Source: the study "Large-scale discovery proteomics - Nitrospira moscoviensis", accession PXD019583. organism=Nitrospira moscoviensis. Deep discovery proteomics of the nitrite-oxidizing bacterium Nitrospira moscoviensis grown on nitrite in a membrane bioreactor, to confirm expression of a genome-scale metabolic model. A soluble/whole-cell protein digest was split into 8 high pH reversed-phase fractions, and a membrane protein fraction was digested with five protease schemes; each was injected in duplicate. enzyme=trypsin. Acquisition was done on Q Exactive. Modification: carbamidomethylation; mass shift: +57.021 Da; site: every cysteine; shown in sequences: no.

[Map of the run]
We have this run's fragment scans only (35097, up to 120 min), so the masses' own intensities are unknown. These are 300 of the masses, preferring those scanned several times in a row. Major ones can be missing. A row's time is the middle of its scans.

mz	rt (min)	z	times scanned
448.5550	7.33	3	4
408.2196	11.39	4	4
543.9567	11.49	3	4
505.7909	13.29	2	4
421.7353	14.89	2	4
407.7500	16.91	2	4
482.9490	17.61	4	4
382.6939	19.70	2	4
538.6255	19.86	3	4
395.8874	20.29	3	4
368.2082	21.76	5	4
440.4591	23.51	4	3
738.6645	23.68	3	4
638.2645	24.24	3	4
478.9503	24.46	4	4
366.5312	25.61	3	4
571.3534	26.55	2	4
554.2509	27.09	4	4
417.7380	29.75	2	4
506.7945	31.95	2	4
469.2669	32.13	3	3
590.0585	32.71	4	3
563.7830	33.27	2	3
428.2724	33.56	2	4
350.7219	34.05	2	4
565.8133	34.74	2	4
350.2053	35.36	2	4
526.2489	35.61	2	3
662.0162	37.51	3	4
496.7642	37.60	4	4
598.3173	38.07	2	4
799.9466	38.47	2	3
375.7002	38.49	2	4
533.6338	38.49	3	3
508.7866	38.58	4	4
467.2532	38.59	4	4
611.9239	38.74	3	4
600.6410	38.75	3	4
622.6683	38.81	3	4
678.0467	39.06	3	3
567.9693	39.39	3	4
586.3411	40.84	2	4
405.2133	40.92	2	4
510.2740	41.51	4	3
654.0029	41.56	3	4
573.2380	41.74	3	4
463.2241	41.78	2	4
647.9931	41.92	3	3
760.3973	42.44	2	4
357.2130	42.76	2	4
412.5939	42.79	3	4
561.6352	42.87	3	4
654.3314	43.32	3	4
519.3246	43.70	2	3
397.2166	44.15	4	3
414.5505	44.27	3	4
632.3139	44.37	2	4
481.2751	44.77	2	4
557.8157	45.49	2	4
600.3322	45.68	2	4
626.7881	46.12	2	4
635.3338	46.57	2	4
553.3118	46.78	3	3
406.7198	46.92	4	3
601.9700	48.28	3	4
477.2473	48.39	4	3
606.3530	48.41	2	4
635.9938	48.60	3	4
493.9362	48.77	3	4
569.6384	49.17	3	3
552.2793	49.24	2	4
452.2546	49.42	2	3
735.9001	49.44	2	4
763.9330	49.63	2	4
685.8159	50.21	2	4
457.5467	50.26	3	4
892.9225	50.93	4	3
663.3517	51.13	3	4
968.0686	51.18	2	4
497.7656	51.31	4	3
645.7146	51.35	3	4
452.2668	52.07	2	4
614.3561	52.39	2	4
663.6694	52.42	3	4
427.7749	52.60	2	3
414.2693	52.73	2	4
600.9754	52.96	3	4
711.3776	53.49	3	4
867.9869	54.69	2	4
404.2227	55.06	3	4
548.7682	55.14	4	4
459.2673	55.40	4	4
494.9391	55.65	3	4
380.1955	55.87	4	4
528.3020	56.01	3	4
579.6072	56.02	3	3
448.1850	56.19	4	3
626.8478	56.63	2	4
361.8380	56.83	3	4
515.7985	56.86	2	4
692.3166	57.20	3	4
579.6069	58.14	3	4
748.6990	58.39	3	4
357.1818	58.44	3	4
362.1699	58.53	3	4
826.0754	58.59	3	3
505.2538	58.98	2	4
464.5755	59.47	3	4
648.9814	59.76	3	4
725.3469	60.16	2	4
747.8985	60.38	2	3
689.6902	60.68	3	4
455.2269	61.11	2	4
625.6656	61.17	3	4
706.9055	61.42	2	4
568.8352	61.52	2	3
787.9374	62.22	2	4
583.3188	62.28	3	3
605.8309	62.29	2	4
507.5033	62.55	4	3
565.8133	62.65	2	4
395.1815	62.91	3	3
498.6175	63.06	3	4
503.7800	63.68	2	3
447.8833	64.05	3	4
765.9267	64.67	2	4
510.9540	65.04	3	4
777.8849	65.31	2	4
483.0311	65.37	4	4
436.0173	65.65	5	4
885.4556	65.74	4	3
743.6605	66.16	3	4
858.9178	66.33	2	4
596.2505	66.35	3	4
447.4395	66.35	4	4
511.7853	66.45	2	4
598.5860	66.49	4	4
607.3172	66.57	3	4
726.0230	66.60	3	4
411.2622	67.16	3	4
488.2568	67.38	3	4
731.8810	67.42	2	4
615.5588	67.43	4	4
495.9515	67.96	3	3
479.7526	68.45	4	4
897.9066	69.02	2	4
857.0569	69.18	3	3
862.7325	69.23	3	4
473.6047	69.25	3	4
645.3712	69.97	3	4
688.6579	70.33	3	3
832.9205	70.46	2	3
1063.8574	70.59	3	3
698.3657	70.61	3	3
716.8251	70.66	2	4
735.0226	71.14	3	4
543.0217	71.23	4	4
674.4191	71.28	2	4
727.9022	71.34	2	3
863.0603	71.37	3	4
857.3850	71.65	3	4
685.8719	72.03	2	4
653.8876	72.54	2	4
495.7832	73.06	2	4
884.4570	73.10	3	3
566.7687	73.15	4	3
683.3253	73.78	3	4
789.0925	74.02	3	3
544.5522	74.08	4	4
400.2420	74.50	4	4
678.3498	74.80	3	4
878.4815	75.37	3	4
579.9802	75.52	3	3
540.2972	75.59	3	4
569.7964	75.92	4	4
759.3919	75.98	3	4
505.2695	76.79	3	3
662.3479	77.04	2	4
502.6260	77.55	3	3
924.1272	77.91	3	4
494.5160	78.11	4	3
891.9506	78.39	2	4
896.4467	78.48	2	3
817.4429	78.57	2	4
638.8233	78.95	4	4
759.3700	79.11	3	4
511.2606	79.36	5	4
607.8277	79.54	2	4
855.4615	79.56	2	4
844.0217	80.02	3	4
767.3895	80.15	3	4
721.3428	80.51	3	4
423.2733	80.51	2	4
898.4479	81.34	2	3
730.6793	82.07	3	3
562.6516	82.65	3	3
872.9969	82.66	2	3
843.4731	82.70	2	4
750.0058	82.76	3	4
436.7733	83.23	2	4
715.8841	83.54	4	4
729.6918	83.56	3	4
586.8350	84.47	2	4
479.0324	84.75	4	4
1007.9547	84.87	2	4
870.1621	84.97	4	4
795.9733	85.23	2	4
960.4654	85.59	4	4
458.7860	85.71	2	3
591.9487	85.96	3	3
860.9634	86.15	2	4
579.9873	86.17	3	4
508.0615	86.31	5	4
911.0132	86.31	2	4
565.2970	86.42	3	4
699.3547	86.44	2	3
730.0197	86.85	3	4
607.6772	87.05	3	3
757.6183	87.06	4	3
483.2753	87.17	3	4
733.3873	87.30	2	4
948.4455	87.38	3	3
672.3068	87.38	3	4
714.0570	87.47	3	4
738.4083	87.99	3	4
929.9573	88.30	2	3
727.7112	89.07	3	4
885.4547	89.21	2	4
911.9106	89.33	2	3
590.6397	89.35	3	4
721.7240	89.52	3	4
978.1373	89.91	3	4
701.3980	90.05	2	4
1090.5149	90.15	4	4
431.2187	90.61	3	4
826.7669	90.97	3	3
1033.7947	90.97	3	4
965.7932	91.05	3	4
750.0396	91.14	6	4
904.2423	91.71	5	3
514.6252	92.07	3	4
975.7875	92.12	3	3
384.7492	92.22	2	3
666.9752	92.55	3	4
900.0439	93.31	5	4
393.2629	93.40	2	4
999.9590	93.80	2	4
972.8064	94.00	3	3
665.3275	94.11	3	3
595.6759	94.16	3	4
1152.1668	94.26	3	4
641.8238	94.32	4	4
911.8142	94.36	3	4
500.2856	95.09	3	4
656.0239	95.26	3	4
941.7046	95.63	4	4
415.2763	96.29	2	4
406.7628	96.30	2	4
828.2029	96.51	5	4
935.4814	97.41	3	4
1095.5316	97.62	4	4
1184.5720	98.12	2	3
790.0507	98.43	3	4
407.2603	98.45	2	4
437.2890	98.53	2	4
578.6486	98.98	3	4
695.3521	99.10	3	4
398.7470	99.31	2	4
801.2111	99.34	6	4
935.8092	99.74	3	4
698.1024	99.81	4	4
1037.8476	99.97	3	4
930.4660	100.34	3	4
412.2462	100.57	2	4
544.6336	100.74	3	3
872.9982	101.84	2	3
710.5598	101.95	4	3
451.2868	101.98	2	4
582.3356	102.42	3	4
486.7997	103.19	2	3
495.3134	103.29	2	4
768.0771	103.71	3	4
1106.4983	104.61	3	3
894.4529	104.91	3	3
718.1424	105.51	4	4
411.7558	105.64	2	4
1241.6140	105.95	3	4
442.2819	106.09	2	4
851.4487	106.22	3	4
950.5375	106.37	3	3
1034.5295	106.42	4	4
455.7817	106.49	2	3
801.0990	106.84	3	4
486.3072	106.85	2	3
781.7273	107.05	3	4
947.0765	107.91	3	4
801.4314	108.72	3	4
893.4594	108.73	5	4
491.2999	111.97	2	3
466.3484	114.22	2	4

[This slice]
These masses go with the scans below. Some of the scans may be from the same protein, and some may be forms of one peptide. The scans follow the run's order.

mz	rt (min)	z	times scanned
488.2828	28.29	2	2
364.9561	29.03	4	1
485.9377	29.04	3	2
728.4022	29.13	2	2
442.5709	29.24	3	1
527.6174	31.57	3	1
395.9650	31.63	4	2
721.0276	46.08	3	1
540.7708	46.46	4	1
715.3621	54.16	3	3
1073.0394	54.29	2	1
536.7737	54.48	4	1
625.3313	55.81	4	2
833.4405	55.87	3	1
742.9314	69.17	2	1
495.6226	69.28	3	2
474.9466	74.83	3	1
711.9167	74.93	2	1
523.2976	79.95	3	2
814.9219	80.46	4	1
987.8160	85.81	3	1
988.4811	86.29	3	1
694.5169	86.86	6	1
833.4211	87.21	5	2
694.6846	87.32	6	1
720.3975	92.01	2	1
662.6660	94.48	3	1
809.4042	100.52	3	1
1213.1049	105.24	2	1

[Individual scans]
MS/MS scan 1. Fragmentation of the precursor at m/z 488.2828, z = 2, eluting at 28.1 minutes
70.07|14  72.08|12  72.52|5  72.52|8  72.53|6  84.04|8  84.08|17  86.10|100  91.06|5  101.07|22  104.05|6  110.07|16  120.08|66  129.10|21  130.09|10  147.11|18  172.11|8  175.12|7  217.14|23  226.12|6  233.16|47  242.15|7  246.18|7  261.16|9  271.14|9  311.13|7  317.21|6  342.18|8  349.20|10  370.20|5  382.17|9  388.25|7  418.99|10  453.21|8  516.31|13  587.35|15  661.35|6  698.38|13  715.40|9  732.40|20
Match: FLQAGAAAVK
Certainty: 99%
Peak identities:
72.08: Imm-V
84.04: Imm-Q-NH3
84.08: Imm-K-NH3
86.10: Imm-L/I
101.07: Imm-Q
120.08: Imm-F
129.10: y1-H2O
130.09: y1-NH3
147.11: y1
233.16: a2
242.15: internal LQ
246.18: y2
261.16: b2
271.14: internal AGAA
317.21: y3
370.20: internal LQAG
388.25: y4
516.31: y6
587.35: y7
698.38: y8-NH3
715.40: y8

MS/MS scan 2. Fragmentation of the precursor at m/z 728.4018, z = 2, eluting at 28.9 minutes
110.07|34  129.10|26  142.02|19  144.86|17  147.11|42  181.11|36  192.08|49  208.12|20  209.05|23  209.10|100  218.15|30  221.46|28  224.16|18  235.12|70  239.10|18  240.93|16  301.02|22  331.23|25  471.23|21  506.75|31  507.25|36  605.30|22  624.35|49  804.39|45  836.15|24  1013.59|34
Match: AHPHEQIQAILAK
Certainty: 99%
Peak identities:
110.07: Imm-H
129.10: y1-H2O
147.11: y1
181.11: a2
209.10: b2
218.15: y2
235.12: internal HP
331.23: y3
471.23: b8(2+)
506.75: b9(2+)
507.25: b9(2+) iso1
624.35: y11(2+)
1013.59: y9

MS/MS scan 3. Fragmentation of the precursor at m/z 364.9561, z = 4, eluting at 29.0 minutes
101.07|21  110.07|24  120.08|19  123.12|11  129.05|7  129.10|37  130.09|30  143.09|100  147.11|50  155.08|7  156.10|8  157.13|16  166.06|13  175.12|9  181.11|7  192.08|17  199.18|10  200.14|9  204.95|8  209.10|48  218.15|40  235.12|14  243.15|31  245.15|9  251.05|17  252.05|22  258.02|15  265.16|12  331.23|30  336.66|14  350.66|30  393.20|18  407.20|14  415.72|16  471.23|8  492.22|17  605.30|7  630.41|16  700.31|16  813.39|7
Match: AHPHEQIQAILAK with an M+1 precursor
Certainty: 99%
Peak identities:
101.07: Imm-Q
110.07: Imm-H
129.10: y1-H2O
130.09: y1-NH3
147.11: y1
181.11: a2
200.14: y2-H2O
209.10: b2
218.15: y2
331.23: y3
350.66: b6(2+)
407.20: b7(2+)
471.23: b8(2+)
492.22: internal PHEQ
605.30: internal PHEQI
700.31: b6
813.39: b7

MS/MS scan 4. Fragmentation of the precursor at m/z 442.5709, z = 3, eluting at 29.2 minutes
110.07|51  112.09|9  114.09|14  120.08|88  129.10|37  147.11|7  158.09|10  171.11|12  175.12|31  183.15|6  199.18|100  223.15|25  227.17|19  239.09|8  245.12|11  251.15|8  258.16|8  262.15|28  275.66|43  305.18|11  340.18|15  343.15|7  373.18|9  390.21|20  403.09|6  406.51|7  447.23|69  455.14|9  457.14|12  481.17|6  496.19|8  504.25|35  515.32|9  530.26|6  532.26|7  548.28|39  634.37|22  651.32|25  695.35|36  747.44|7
Match: no confident match

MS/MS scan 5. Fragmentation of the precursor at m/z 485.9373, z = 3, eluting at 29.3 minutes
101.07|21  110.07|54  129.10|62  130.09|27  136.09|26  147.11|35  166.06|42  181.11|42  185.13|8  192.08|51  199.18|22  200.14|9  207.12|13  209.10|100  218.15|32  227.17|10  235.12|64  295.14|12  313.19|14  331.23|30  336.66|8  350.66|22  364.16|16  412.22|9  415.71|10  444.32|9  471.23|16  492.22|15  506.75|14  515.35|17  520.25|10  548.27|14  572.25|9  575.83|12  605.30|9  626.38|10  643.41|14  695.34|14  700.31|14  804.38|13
Same neutral mass as scan 2, in a different charge state and at about the same time. The peaks in common include that scan's b2, b8(2+), b9(2+), y1, y2 and y3.
Match: AHPHEQIQAILAK
Certainty: 99%
Peak identities:
101.07: Imm-Q
110.07: Imm-H
129.10: y1-H2O
130.09: y1-NH3
147.11: y1
181.11: a2
185.13: internal AI
199.18: internal IL-CO
200.14: y2-H2O
207.12: internal HP-CO
209.10: b2
218.15: y2
227.17: internal IL
235.12: internal HP
313.19: internal IQA
331.23: y3
350.66: b6(2+)
364.16: internal PHE
444.32: y4
471.23: b8(2+)
492.22: internal PHEQ
506.75: b9(2+)
515.35: y5
572.25: b5
575.83: y10(2+)
605.30: internal PHEQI
626.38: y6-NH3
643.41: y6
700.31: b6

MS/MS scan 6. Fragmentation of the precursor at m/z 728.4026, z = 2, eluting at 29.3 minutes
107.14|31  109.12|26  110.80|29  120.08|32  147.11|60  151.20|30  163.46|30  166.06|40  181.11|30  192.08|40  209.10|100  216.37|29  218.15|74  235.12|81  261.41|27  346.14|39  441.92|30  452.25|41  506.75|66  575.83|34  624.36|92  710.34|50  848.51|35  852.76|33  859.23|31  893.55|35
The same neutral mass as scan 5, in a different charge state and at about the same time. Recurring here: scan 5's b2, b9(2+), y1, y2 and y10(2+).
Match: AHPHEQIQAILAK
Certainty: 90%
Peak identities:
147.11: y1
181.11: a2
209.10: b2
218.15: y2
506.75: b9(2+)
575.83: y10(2+)
624.36: y11(2+)

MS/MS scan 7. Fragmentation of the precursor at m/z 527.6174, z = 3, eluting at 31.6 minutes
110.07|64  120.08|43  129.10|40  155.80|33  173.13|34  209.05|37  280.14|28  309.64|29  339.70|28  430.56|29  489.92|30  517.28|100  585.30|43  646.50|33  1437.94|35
Match: IGVAAHHAGHLPSWK
Certainty: 60%
Peak identities:
110.07: Imm-H
129.10: y1-H2O
280.14: internal AAH
517.28: y4
585.30: y10(2+)

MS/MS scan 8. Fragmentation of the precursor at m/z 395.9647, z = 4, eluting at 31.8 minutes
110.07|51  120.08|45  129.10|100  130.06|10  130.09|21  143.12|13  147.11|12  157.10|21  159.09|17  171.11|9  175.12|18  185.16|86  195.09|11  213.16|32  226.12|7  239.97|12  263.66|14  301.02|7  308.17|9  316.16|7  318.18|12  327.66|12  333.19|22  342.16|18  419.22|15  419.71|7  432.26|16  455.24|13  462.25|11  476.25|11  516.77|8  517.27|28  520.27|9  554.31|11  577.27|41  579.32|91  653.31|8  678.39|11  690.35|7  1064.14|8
Match: IGVAAHHAGHLPSWK
Certainty: 90%
Peak identities:
110.07: Imm-H
129.10: y1-H2O
130.09: y1-NH3
143.12: a2
147.11: y1
159.09: Imm-W
171.11: b2
308.17: internal GHL
316.16: y2-NH3
333.19: y2
476.25: b10(2+)
516.77: y9(2+)
517.27: y4

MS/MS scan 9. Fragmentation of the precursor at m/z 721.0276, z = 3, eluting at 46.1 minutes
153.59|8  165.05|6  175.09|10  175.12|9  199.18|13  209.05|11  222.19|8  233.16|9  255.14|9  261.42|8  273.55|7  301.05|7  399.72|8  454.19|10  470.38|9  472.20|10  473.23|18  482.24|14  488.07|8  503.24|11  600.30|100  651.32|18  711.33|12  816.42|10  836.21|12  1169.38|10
Match: LLHDHVTM[+15.9949]LQNIEPPGSDK with an M+1 precursor
Certainty: 90%
Peak identities:
175.09: y3(2+)
199.18: a2
399.72: b7-H2O(2+)
454.19: internal PPGSD
473.23: b8-H2O(2+)
482.24: b8(2+)
503.24: y5
600.30: y6
651.32: b11-NH3(2+)
711.33: y7-H2O
816.42: b7

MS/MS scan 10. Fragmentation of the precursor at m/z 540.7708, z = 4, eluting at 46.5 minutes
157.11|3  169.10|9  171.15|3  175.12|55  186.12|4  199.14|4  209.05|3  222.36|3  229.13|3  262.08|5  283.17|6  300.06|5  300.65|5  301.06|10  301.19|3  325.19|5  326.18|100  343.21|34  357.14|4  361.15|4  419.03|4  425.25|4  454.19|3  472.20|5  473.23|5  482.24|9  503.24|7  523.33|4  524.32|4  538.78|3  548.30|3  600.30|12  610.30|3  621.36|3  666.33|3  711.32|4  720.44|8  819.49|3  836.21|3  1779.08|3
Match: LLHDHVTM[+15.9949]LQNIEPPGSDK
Certainty: 60%
Peak identities:
300.65: y6(2+)
473.23: b8-H2O(2+)
482.24: b8(2+)
503.24: y5
538.78: b9(2+)
600.30: y6
711.32: y7-H2O

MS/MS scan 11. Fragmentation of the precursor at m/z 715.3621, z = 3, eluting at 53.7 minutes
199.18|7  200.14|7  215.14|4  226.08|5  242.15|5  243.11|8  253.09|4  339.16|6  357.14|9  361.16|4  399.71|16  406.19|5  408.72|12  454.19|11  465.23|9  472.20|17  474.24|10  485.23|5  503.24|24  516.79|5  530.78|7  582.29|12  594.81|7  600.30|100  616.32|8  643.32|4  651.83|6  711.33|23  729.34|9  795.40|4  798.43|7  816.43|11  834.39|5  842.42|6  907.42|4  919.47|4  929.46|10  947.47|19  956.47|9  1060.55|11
Match: LLHDHVTMLQNIEPPGSDK
Certainty: 99%
Peak identities:
199.18: a2
242.15: internal LQ
243.11: internal QN
253.09: internal HD
339.16: internal PPGS
357.14: internal PGSD
399.71: b7-H2O(2+)
406.19: y4
408.72: b7(2+)
454.19: internal PPGSD
465.23: b8-H2O(2+)
474.24: b8(2+)
485.23: y5-H2O
503.24: y5
530.78: b9(2+)
582.29: y6-H2O
594.81: b10(2+)
600.30: y6
616.32: b5
643.32: b11-NH3(2+)
651.83: b11(2+)
711.33: y7-H2O
729.34: y7
798.43: b7-H2O
816.43: b7
842.42: y8
929.46: b8-H2O
947.47: b8
956.47: y9
1060.55: b9

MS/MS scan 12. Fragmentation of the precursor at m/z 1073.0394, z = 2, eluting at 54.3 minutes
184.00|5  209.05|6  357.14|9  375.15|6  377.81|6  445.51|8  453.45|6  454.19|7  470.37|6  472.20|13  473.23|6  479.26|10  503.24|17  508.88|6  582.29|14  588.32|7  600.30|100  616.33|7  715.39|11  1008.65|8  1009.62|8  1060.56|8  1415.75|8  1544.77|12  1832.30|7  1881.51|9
Match: LLHDHVTMLQNIEPPGSDK with an M+1 precursor
Certainty: 90%
Peak identities:
357.14: internal PGSD
454.19: internal PPGSD
479.26: b4
503.24: y5
582.29: y6-H2O
588.32: a5
600.30: y6
616.33: b5
715.39: b6
1060.56: b9
1415.75: b12
1544.77: b13

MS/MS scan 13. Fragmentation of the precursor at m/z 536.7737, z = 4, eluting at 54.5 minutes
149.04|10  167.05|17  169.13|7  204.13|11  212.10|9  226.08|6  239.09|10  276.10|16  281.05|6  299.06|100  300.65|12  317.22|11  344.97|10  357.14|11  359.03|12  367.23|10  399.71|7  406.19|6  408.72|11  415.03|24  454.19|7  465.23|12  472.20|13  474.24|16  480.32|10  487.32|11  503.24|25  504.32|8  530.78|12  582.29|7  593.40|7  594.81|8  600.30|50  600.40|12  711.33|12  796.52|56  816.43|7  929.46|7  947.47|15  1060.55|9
Same neutral mass as scan 11, in a different charge state. Recurring here: scan 11's b8, b8(2+), b9, b9(2+), b10(2+), y4, y5 and y6.
Match: LLHDHVTMLQNIEPPGSDK
Certainty: 90%
Peak identities:
300.65: y6(2+)
357.14: internal PGSD
399.71: b7-H2O(2+)
406.19: y4
408.72: b7(2+)
454.19: internal PPGSD
465.23: b8-H2O(2+)
474.24: b8(2+)
503.24: y5
530.78: b9(2+)
582.29: y6-H2O
594.81: b10(2+)
600.30: y6
711.33: y7-H2O
816.43: b7
929.46: b8-H2O
947.47: b8
1060.55: b9
Probably mixed in: AGM[+15.9949]PVLGILGK [z=2] - y2 204.13, b3 276.10, y3 317.22, y5 487.32, y6 600.40, y8 796.52

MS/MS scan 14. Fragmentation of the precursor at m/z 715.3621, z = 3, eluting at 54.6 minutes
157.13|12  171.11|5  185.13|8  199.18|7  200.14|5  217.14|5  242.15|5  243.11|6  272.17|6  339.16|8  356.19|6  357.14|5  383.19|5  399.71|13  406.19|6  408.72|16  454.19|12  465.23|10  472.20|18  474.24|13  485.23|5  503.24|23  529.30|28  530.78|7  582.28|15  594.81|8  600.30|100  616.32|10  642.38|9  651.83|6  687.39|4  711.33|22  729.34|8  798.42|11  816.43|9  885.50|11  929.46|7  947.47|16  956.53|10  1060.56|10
Same precursor as scan 11. Shared peaks include that scan's b9, b9(2+), b10(2+), b11(2+), y4, y5, y6 and y7.
Match: LLHDHVTMLQNIEPPGSDK
Certainty: 99%
Peak identities:
199.18: a2
242.15: internal LQ
243.11: internal QN
339.16: internal PPGS
356.19: internal LQN
357.14: internal PGSD
399.71: b7-H2O(2+)
406.19: y4
408.72: b7(2+)
454.19: internal PPGSD
465.23: b8-H2O(2+)
474.24: b8(2+)
485.23: y5-H2O
503.24: y5
530.78: b9(2+)
582.28: y6-H2O
594.81: b10(2+)
600.30: y6
616.32: b5
651.83: b11(2+)
711.33: y7-H2O
729.34: y7
798.42: b7-H2O
816.43: b7
929.46: b8-H2O
947.47: b8
1060.56: b9

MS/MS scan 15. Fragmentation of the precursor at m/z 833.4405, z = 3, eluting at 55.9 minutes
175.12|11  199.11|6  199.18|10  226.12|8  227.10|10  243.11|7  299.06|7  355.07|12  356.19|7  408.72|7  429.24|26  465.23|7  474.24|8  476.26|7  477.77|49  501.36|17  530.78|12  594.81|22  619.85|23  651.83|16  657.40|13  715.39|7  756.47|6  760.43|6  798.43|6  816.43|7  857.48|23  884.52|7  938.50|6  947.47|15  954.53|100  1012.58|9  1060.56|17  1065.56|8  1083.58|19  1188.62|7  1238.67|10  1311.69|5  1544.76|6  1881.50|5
Against scan 13, this peptide measures about 354.23 Da heavier. Shared peaks include that scan's b7, b7(2+), b8, b8(2+), b9, b9(2+) and b10(2+). Moved by the same mass, divided by the ion's charge: scan 13's y4 to 760.43 (y7 here), y5 to 857.48 (y8 here), y6 to 954.53 (y9 here), y6(2+) to 477.77 (y9(2+) here).
Match: LLHDHVTMLQNIEPPGSDKVVR
Certainty: 99%
Peak identities:
175.12: y1
199.11: internal EP-CO
199.18: a2
227.10: internal EP
243.11: internal QN
356.19: internal LQN
408.72: b7(2+)
429.24: y8(2+)
465.23: b8-H2O(2+)
474.24: b8(2+)
477.77: y9(2+)
501.36: y4
530.78: b9(2+)
594.81: b10(2+)
651.83: b11(2+)
715.39: b6
760.43: y7
798.43: b7-H2O
816.43: b7
857.48: y8
947.47: b8
954.53: y9
1060.56: b9
1065.56: y10-H2O
1083.58: y10
1188.62: b10
1544.76: b13

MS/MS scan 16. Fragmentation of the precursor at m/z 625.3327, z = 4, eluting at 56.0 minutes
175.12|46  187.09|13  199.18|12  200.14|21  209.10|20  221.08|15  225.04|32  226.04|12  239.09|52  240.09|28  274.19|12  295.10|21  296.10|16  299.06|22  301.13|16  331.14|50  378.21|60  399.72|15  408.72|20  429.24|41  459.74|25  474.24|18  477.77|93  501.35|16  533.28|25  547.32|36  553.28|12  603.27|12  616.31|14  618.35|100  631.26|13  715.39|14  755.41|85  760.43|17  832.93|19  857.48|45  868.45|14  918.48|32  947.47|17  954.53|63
The same neutral mass as scan 15, in a different charge state and at about the same time. Recurring here: scan 15's b8(2+), y1, y4, y7, y8, y8(2+), y9 and y9(2+).
Match: LLHDHVTMLQNIEPPGSDKVVR
Certainty: 90%
Peak identities:
175.12: y1
199.18: a2
274.19: y2
399.72: b7-H2O(2+)
408.72: b7(2+)
429.24: y8(2+)
474.24: b8(2+)
477.77: y9(2+)
501.35: y4
533.28: y10-H2O(2+)
616.31: b5
715.39: b6
760.43: y7
857.48: y8
947.47: b8
954.53: y9

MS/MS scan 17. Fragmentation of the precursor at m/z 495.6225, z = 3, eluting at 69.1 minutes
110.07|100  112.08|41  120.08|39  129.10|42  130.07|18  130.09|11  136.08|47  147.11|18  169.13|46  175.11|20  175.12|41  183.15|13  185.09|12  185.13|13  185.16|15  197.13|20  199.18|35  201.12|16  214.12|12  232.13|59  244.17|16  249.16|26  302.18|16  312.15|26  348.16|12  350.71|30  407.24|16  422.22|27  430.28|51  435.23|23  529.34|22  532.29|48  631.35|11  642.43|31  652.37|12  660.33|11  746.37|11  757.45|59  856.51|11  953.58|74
Match: PPSIHPVDLVAALR
Certainty: 99%
Peak identities:
110.07: Imm-H
169.13: internal PV-CO
175.12: y1
185.09: internal PS
185.13: internal AL
197.13: internal PV
201.12: internal SI
312.15: internal PVD
422.22: b8(2+)
430.28: y4
435.23: internal PSIH
529.34: y5
532.29: b5
642.43: y6
757.45: y7
856.51: y8
953.58: y9

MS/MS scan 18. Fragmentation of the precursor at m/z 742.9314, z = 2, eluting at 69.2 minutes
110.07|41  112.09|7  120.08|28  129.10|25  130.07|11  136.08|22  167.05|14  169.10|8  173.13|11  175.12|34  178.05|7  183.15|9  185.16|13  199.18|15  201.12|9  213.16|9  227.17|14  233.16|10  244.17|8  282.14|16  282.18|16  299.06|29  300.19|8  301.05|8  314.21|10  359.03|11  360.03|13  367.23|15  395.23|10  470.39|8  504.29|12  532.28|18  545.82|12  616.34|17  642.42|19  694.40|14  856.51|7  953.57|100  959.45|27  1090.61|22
Same neutral mass as scan 17, in a different charge state and at about the same time. The peaks in common include scan 17's b5, y1, y6, y8 and y9.
Match: PPSIHPVDLVAALR
Certainty: 99%
Peak identities:
110.07: Imm-H
112.09: Imm-R-NH3
175.12: y1
282.14: b3
367.23: a4
395.23: b4
504.29: a5
532.28: b5
545.82: y10(2+)
642.42: y6
694.40: y13(2+)
856.51: y8
953.57: y9
1090.61: y10

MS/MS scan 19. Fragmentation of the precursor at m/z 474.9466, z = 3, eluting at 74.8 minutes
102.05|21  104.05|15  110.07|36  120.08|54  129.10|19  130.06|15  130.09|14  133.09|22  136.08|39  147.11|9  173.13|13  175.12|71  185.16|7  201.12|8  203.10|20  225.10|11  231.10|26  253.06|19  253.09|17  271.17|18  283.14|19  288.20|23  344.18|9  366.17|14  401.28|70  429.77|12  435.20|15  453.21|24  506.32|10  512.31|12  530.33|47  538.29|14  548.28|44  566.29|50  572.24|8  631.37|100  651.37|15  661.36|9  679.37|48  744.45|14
Match: IDHSLLITELIR
Certainty: 99%
Peak identities:
102.05: Imm-E
110.07: Imm-H
175.12: y1
201.12: a2
203.10: internal TE-CO
225.10: internal HS
231.10: internal TE
253.09: internal DH
271.17: y2-NH3
288.20: y2
344.18: internal ITE
366.17: b3
401.28: y3
435.20: b4-H2O
453.21: b4
512.31: y4-H2O
530.33: y4
538.29: a5
548.28: b5-H2O
566.29: b5
631.37: y5
661.36: b6-H2O
679.37: b6
744.45: y6

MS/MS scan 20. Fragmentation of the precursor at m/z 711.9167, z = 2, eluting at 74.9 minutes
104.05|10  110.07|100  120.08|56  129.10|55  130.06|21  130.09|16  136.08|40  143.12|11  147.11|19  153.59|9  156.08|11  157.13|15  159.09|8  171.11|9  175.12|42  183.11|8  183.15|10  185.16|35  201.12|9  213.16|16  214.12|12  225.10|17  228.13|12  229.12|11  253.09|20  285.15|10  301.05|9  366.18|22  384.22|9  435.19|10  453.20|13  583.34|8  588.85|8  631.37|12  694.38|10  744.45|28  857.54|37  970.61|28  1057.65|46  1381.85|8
The same neutral mass as scan 19, in a different charge state and at about the same time. The peaks in common include that scan's b3, b4, y1, y5 and y6.
Match: IDHSLLITELIR
Certainty: 99%
Peak identities:
110.07: Imm-H
175.12: y1
201.12: a2
225.10: internal HS
229.12: b2
253.09: internal DH
366.18: b3
435.19: b4-H2O
453.20: b4
588.85: y10-H2O(2+)
631.37: y5
744.45: y6
857.54: y7
970.61: y8
1057.65: y9

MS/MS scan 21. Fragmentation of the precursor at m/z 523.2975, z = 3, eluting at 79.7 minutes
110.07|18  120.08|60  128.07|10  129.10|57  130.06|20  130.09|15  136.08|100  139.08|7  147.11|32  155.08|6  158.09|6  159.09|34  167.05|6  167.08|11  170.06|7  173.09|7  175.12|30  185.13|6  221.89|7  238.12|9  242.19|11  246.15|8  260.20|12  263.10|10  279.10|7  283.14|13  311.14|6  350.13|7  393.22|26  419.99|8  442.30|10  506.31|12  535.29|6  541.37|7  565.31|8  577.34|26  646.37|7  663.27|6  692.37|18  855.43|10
Match: KLTVVTAYDALFAR
Certainty: 99%
Peak identities:
120.08: Imm-F
136.08: Imm-Y
155.08: internal TA-H2O
158.09: y1-NH3
173.09: internal TA
175.12: y1
185.13: internal AL
242.19: b2
246.15: y2
279.10: internal YD
350.13: internal AYD
393.22: y3
442.30: b4
506.31: y4
541.37: b5
577.34: y5
692.37: y6
855.43: y7

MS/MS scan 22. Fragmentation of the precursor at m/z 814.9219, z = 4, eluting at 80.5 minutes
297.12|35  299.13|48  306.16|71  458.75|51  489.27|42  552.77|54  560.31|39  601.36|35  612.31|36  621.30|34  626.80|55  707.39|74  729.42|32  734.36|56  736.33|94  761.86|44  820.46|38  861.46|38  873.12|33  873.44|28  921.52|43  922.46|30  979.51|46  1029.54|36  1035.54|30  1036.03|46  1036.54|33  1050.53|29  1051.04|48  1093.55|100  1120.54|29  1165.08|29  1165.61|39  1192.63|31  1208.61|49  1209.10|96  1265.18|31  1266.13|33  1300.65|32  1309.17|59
Match: GVAPNSLSLSGTTLLVSNRNEDYHQLEALR with an M+2 precursor
Certainty: 85%
Peak identities:
601.36: y5
729.42: y6
922.46: y15(2+)
1029.54: y8
1035.54: y17(2+)
1165.08: y20(2+)
1208.61: y21(2+)
1209.10: y21(2+) iso1
1265.18: y22(2+)

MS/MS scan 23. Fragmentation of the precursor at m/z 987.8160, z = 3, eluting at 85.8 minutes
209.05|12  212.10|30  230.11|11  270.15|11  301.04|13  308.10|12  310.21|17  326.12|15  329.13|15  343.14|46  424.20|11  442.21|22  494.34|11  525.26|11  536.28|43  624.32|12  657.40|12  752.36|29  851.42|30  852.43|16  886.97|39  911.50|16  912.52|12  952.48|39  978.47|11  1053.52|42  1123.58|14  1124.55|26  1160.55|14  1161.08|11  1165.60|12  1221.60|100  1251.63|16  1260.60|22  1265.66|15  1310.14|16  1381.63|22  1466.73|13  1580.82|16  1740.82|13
Match: NPMVTVLRPDGAVTECPATTVTDVFDR
Certainty: 99%
Peak identities:
212.10: b2
326.12: b3-NH3
329.13: internal CPA
343.14: b3
424.20: b4-H2O
442.21: b4
525.26: b5-H2O
536.28: y4
624.32: b6-H2O
752.36: y6
851.42: y7
911.50: b8
952.48: y8
1053.52: y9
1123.58: b10
1124.55: y10
1160.55: y21(2+)
1221.60: y11
1251.63: b12
1260.60: y23(2+)
1310.14: y24(2+)
1381.63: y12
1580.82: b15
1740.82: b16

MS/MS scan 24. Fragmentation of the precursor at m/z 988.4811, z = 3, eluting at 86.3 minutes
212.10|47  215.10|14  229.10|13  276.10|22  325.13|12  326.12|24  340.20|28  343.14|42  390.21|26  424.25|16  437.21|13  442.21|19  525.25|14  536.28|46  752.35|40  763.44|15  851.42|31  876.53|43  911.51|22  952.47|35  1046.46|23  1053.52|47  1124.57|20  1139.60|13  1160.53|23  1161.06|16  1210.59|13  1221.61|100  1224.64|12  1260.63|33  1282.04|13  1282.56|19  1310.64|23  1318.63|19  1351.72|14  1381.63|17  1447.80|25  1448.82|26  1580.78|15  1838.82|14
Match: NPMVTVLRPDGAVTECPATTVTDVFDR with an M+2 precursor
Certainty: 99%
Peak identities:
212.10: b2
215.10: internal DV
229.10: internal PM
325.13: b3-H2O
326.12: b3-NH3
343.14: b3
437.21: y3
442.21: b4
525.25: b5-H2O
536.28: y4
752.35: y6
851.42: y7
911.51: b8
952.47: y8
1053.52: y9
1221.61: y11
1260.63: y23(2+)
1381.63: y12
1580.78: b15
1838.82: y17

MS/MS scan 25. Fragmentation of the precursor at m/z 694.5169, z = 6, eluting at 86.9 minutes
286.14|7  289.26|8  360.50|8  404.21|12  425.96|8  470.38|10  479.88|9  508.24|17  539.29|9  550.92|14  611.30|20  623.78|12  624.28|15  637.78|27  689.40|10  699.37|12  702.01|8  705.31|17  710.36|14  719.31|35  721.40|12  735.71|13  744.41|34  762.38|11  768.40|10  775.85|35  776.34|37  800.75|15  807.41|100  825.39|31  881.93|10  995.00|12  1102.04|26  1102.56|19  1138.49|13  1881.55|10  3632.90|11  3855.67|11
Match: HELEDYVNHHYLVLPVVDNAGRPWSLDGKPVYCLR with an M+1 precursor
Certainty: 90%
Peak identities:
404.21: y6(2+)
479.88: b11(3+)
611.30: y4
637.78: b10(2+)
702.01: y18(3+)
710.36: y5
719.31: b11(2+)
775.85: b12(2+)
807.41: y6
825.39: b13(2+)
881.93: b14(2+)
995.00: y17(2+)
1102.04: y19(2+)

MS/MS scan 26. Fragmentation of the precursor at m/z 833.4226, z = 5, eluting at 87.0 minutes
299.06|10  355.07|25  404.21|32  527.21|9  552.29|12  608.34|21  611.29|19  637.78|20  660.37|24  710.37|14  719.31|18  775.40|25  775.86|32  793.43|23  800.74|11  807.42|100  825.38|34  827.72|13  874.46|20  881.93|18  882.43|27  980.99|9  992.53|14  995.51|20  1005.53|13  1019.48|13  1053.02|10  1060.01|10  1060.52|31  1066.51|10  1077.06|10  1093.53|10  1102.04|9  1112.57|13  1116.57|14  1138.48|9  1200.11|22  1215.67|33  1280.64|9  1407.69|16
Match: HELEDYVNHHYLVLPVVDNAGRPWSLDGKPVYCLR with an M+2 precursor
Certainty: 85%
Peak identities:
404.21: y6(2+)
611.29: y4
637.78: b10(2+)
710.37: y5
719.31: b11(2+)
775.86: b12(2+)
807.42: y6
825.38: b13(2+)
881.93: b14(2+)
992.53: y8
1093.53: y19-NH3(2+)
1102.04: y19(2+)
1200.11: y21(2+)

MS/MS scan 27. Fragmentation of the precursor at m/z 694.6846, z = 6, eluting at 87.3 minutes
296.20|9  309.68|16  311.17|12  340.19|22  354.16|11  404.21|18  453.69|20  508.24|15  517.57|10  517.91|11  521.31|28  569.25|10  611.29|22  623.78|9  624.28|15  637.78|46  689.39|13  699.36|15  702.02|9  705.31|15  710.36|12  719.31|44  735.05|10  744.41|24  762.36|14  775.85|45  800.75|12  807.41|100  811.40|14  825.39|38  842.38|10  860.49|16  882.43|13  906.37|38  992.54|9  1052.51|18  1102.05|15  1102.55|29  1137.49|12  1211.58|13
Match: HELEDYVNHHYLVLPVVDNAGRPWSLDGKPVYCLR with an M+2 precursor
Certainty: 90%
Peak identities:
296.20: internal PVV
404.21: y6(2+)
517.57: b12(3+)
517.91: b12(3+) iso1
569.25: b9(2+)
611.29: y4
637.78: b10(2+)
702.02: y18(3+)
710.36: y5
719.31: b11(2+)
735.05: y19(3+)
775.85: b12(2+)
807.41: y6
825.39: b13(2+)
992.54: y8
1052.51: y18(2+)
1102.05: y19(2+)
1102.55: y19(2+) iso1
1137.49: b9

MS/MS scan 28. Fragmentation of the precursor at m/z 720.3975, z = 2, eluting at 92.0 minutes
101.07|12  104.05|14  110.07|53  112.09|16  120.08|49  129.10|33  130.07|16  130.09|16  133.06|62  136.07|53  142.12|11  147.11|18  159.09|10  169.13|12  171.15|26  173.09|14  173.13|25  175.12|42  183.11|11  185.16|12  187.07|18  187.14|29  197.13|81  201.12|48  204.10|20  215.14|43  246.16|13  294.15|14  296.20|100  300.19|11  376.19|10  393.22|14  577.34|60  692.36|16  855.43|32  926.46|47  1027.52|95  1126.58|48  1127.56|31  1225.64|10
Relative to scan 21, this peptide measures about 128.09 Da lighter. The peaks in common include scan 21's y1, y2, y3, y5, y6 and y7.
Match: LTVVTAYDALFAR
Certainty: 99%
Peak identities:
112.09: Imm-R-NH3
120.08: Imm-F
136.07: Imm-Y
173.09: internal TA
173.13: internal TV-CO
175.12: y1
183.11: internal TV-H2O
187.07: internal DA
187.14: a2
197.13: b2-H2O
201.12: internal TV
215.14: b2
246.16: y2
296.20: b3-H2O
300.19: internal TVV
376.19: y3-NH3
393.22: y3
577.34: y5
692.36: y6
855.43: y7
926.46: y8
1027.52: y9
1126.58: y10
1225.64: y11

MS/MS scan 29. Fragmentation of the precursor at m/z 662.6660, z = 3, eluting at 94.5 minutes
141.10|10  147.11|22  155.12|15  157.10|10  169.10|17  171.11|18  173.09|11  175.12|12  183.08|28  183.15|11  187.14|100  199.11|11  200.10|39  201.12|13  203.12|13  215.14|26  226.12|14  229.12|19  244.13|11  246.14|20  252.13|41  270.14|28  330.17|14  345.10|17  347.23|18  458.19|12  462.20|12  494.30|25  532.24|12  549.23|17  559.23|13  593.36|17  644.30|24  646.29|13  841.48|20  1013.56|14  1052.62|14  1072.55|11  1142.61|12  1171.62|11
Match: AQQGFNPTETATFVFSLK
Certainty: 99%
Peak identities:
147.11: y1
183.08: b2-NH3
200.10: b2
347.23: y3
494.30: y4
532.24: b5
593.36: y5
646.29: b6
841.48: y7
1013.56: y9
1142.61: y10

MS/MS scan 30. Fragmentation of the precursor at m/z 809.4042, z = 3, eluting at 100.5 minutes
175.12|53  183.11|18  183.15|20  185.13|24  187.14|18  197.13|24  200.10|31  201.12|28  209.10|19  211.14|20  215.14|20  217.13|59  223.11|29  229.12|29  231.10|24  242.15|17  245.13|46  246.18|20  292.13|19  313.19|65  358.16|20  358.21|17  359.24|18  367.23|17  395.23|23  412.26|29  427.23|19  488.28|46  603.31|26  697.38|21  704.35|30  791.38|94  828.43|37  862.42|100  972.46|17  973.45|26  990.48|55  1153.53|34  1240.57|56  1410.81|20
Match: QALVIGDMPFLSYQASTDEALR with an M+1 precursor
Certainty: 99%
Peak identities:
175.12: y1
183.11: internal LS-H2O
185.13: internal AL
200.10: b2
201.12: internal LS
217.13: internal PF-CO
245.13: internal PF
292.13: internal YQ
313.19: b3
358.21: internal PFL
359.24: y3
395.23: b4-NH3
412.26: b4
488.28: y4
603.31: y5
697.38: b7
704.35: y6
791.38: y7
828.43: b8
862.42: y8
973.45: y9-NH3
990.48: y9
1153.53: y10
1240.57: y11

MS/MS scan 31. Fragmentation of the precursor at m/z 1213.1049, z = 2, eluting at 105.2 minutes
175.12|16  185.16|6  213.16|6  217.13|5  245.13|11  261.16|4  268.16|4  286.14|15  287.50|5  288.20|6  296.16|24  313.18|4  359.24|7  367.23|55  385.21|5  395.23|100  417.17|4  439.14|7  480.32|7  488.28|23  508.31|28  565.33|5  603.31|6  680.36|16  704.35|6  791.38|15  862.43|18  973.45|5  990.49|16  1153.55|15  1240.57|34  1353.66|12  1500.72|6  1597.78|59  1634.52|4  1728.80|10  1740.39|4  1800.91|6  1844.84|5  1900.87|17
Match: QALVIGDMPFLSYQASTDEALR
Certainty: 99%
Peak identities:
175.12: y1
185.16: internal LV-CO
213.16: internal LV
217.13: internal PF-CO
245.13: internal PF
261.16: internal FL
286.14: internal IGD
288.20: y2
296.16: b3-NH3
313.18: b3
359.24: y3
385.21: internal VIGD
395.23: b4-NH3
417.17: internal IGDM
488.28: y4
508.31: b5-NH3
565.33: b6-NH3
603.31: y5
680.36: b7-NH3
704.35: y6
791.38: y7
862.43: y8
973.45: y9-NH3
990.49: y9
1153.55: y10
1240.57: y11
1353.66: y12
1500.72: y13
1597.78: y14
1728.80: y15
1900.87: y17

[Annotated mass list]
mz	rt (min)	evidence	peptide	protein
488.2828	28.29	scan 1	FLQAGAAAVK	panB
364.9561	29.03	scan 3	AHPHEQIQAILAK with an M+1 precursor	Putative Helicase (C-terminal) (A0A0K2GCZ6)
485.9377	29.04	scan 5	AHPHEQIQAILAK	Putative Helicase (C-terminal) (A0A0K2GCZ6)
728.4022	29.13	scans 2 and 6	AHPHEQIQAILAK	Putative Helicase (C-terminal) (A0A0K2GCZ6)
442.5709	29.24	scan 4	no label	-
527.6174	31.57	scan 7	IGVAAHHAGHLPSWK (uncertain)	Putative Helicase (C-terminal) (A0A0K2GCZ6), if the peptide is right
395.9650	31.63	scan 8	IGVAAHHAGHLPSWK	Putative Helicase (C-terminal) (A0A0K2GCZ6)
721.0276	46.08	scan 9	LLHDHVTM[+15.9949]LQNIEPPGSDK with an M+1 precursor	Uncharacterized protein (A0A0K2G8D9)
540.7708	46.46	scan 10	LLHDHVTM[+15.9949]LQNIEPPGSDK (uncertain)	Uncharacterized protein (A0A0K2G8D9), if the peptide is right
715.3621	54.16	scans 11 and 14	LLHDHVTMLQNIEPPGSDK	Uncharacterized protein (A0A0K2G8D9)
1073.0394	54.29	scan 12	LLHDHVTMLQNIEPPGSDK with an M+1 precursor	Uncharacterized protein (A0A0K2G8D9)
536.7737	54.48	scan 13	LLHDHVTMLQNIEPPGSDK	Uncharacterized protein (A0A0K2G8D9)
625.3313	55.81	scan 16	LLHDHVTMLQNIEPPGSDKVVR	Uncharacterized protein (A0A0K2G8D9)
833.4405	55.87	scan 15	LLHDHVTMLQNIEPPGSDKVVR	Uncharacterized protein (A0A0K2G8D9)
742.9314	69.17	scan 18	PPSIHPVDLVAALR	Putative Helicase (C-terminal) (A0A0K2GCZ6)
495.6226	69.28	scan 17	PPSIHPVDLVAALR	Putative Helicase (C-terminal) (A0A0K2GCZ6)
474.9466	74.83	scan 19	IDHSLLITELIR	Putative Helicase (C-terminal) (A0A0K2GCZ6)
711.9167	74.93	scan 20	IDHSLLITELIR	Putative Helicase (C-terminal) (A0A0K2GCZ6)
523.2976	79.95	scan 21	KLTVVTAYDALFAR	panB
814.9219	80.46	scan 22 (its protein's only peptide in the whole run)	GVAPNSLSLSGTTLLVSNRNEDYHQLEALR with an M+2 precursor	6-phosphogluconolactonase (A0A0K2GJN2) (rests on one peptide)
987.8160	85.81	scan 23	NPMVTVLRPDGAVTECPATTVTDVFDR	Putative Helicase (C-terminal) (A0A0K2GCZ6)
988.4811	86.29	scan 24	NPMVTVLRPDGAVTECPATTVTDVFDR with an M+2 precursor	Putative Helicase (C-terminal) (A0A0K2GCZ6)
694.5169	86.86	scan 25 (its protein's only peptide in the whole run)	HELEDYVNHHYLVLPVVDNAGRPWSLDGKPVYCLR with an M+1 precursor	Uncharacterized protein (A0A0K2GB04) (rests on one peptide)
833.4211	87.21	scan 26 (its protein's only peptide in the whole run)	HELEDYVNHHYLVLPVVDNAGRPWSLDGKPVYCLR with an M+2 precursor	Uncharacterized protein (A0A0K2GB04) (rests on one peptide)
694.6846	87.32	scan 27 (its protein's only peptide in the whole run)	HELEDYVNHHYLVLPVVDNAGRPWSLDGKPVYCLR with an M+2 precursor	Uncharacterized protein (A0A0K2GB04) (rests on one peptide)
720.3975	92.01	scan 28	LTVVTAYDALFAR	panB
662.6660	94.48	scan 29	AQQGFNPTETATFVFSLK	Putative RsbT co-antagonist protein rsbRA (A0A0K2GE18)
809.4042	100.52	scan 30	QALVIGDMPFLSYQASTDEALR with an M+1 precursor	panB
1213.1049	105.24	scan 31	QALVIGDMPFLSYQASTDEALR	panB

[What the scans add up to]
- Scans 1, 21, 28, 30 and 31: 4 peptides of 3-methyl-2-oxobutanoate hydroxymethyltransferase (panB, A0A0K2G807). These scans cover residues 14-27, 74-95 and 100-109 of its 261 residues.
- Scans 2, 3, 5, 6, 8, 17, 18, 19, 20, 23 and 24: 5 peptides of Putative Helicase (C-terminal) (NITMOv2_2415, A0A0K2GCZ6). These scans cover residues 2-15, 80-94, 206-218, 315-341 and 472-483 of its 619 residues. Scan 7 may belong here too.
- Scans 9, 11, 12, 13, 14, 15 and 16: 2 peptides of Uncharacterized protein (NITMOv2_0683, A0A0K2G8D9). These scans cover residues 22-43 of its 82 residues. Scan 10 may belong here too.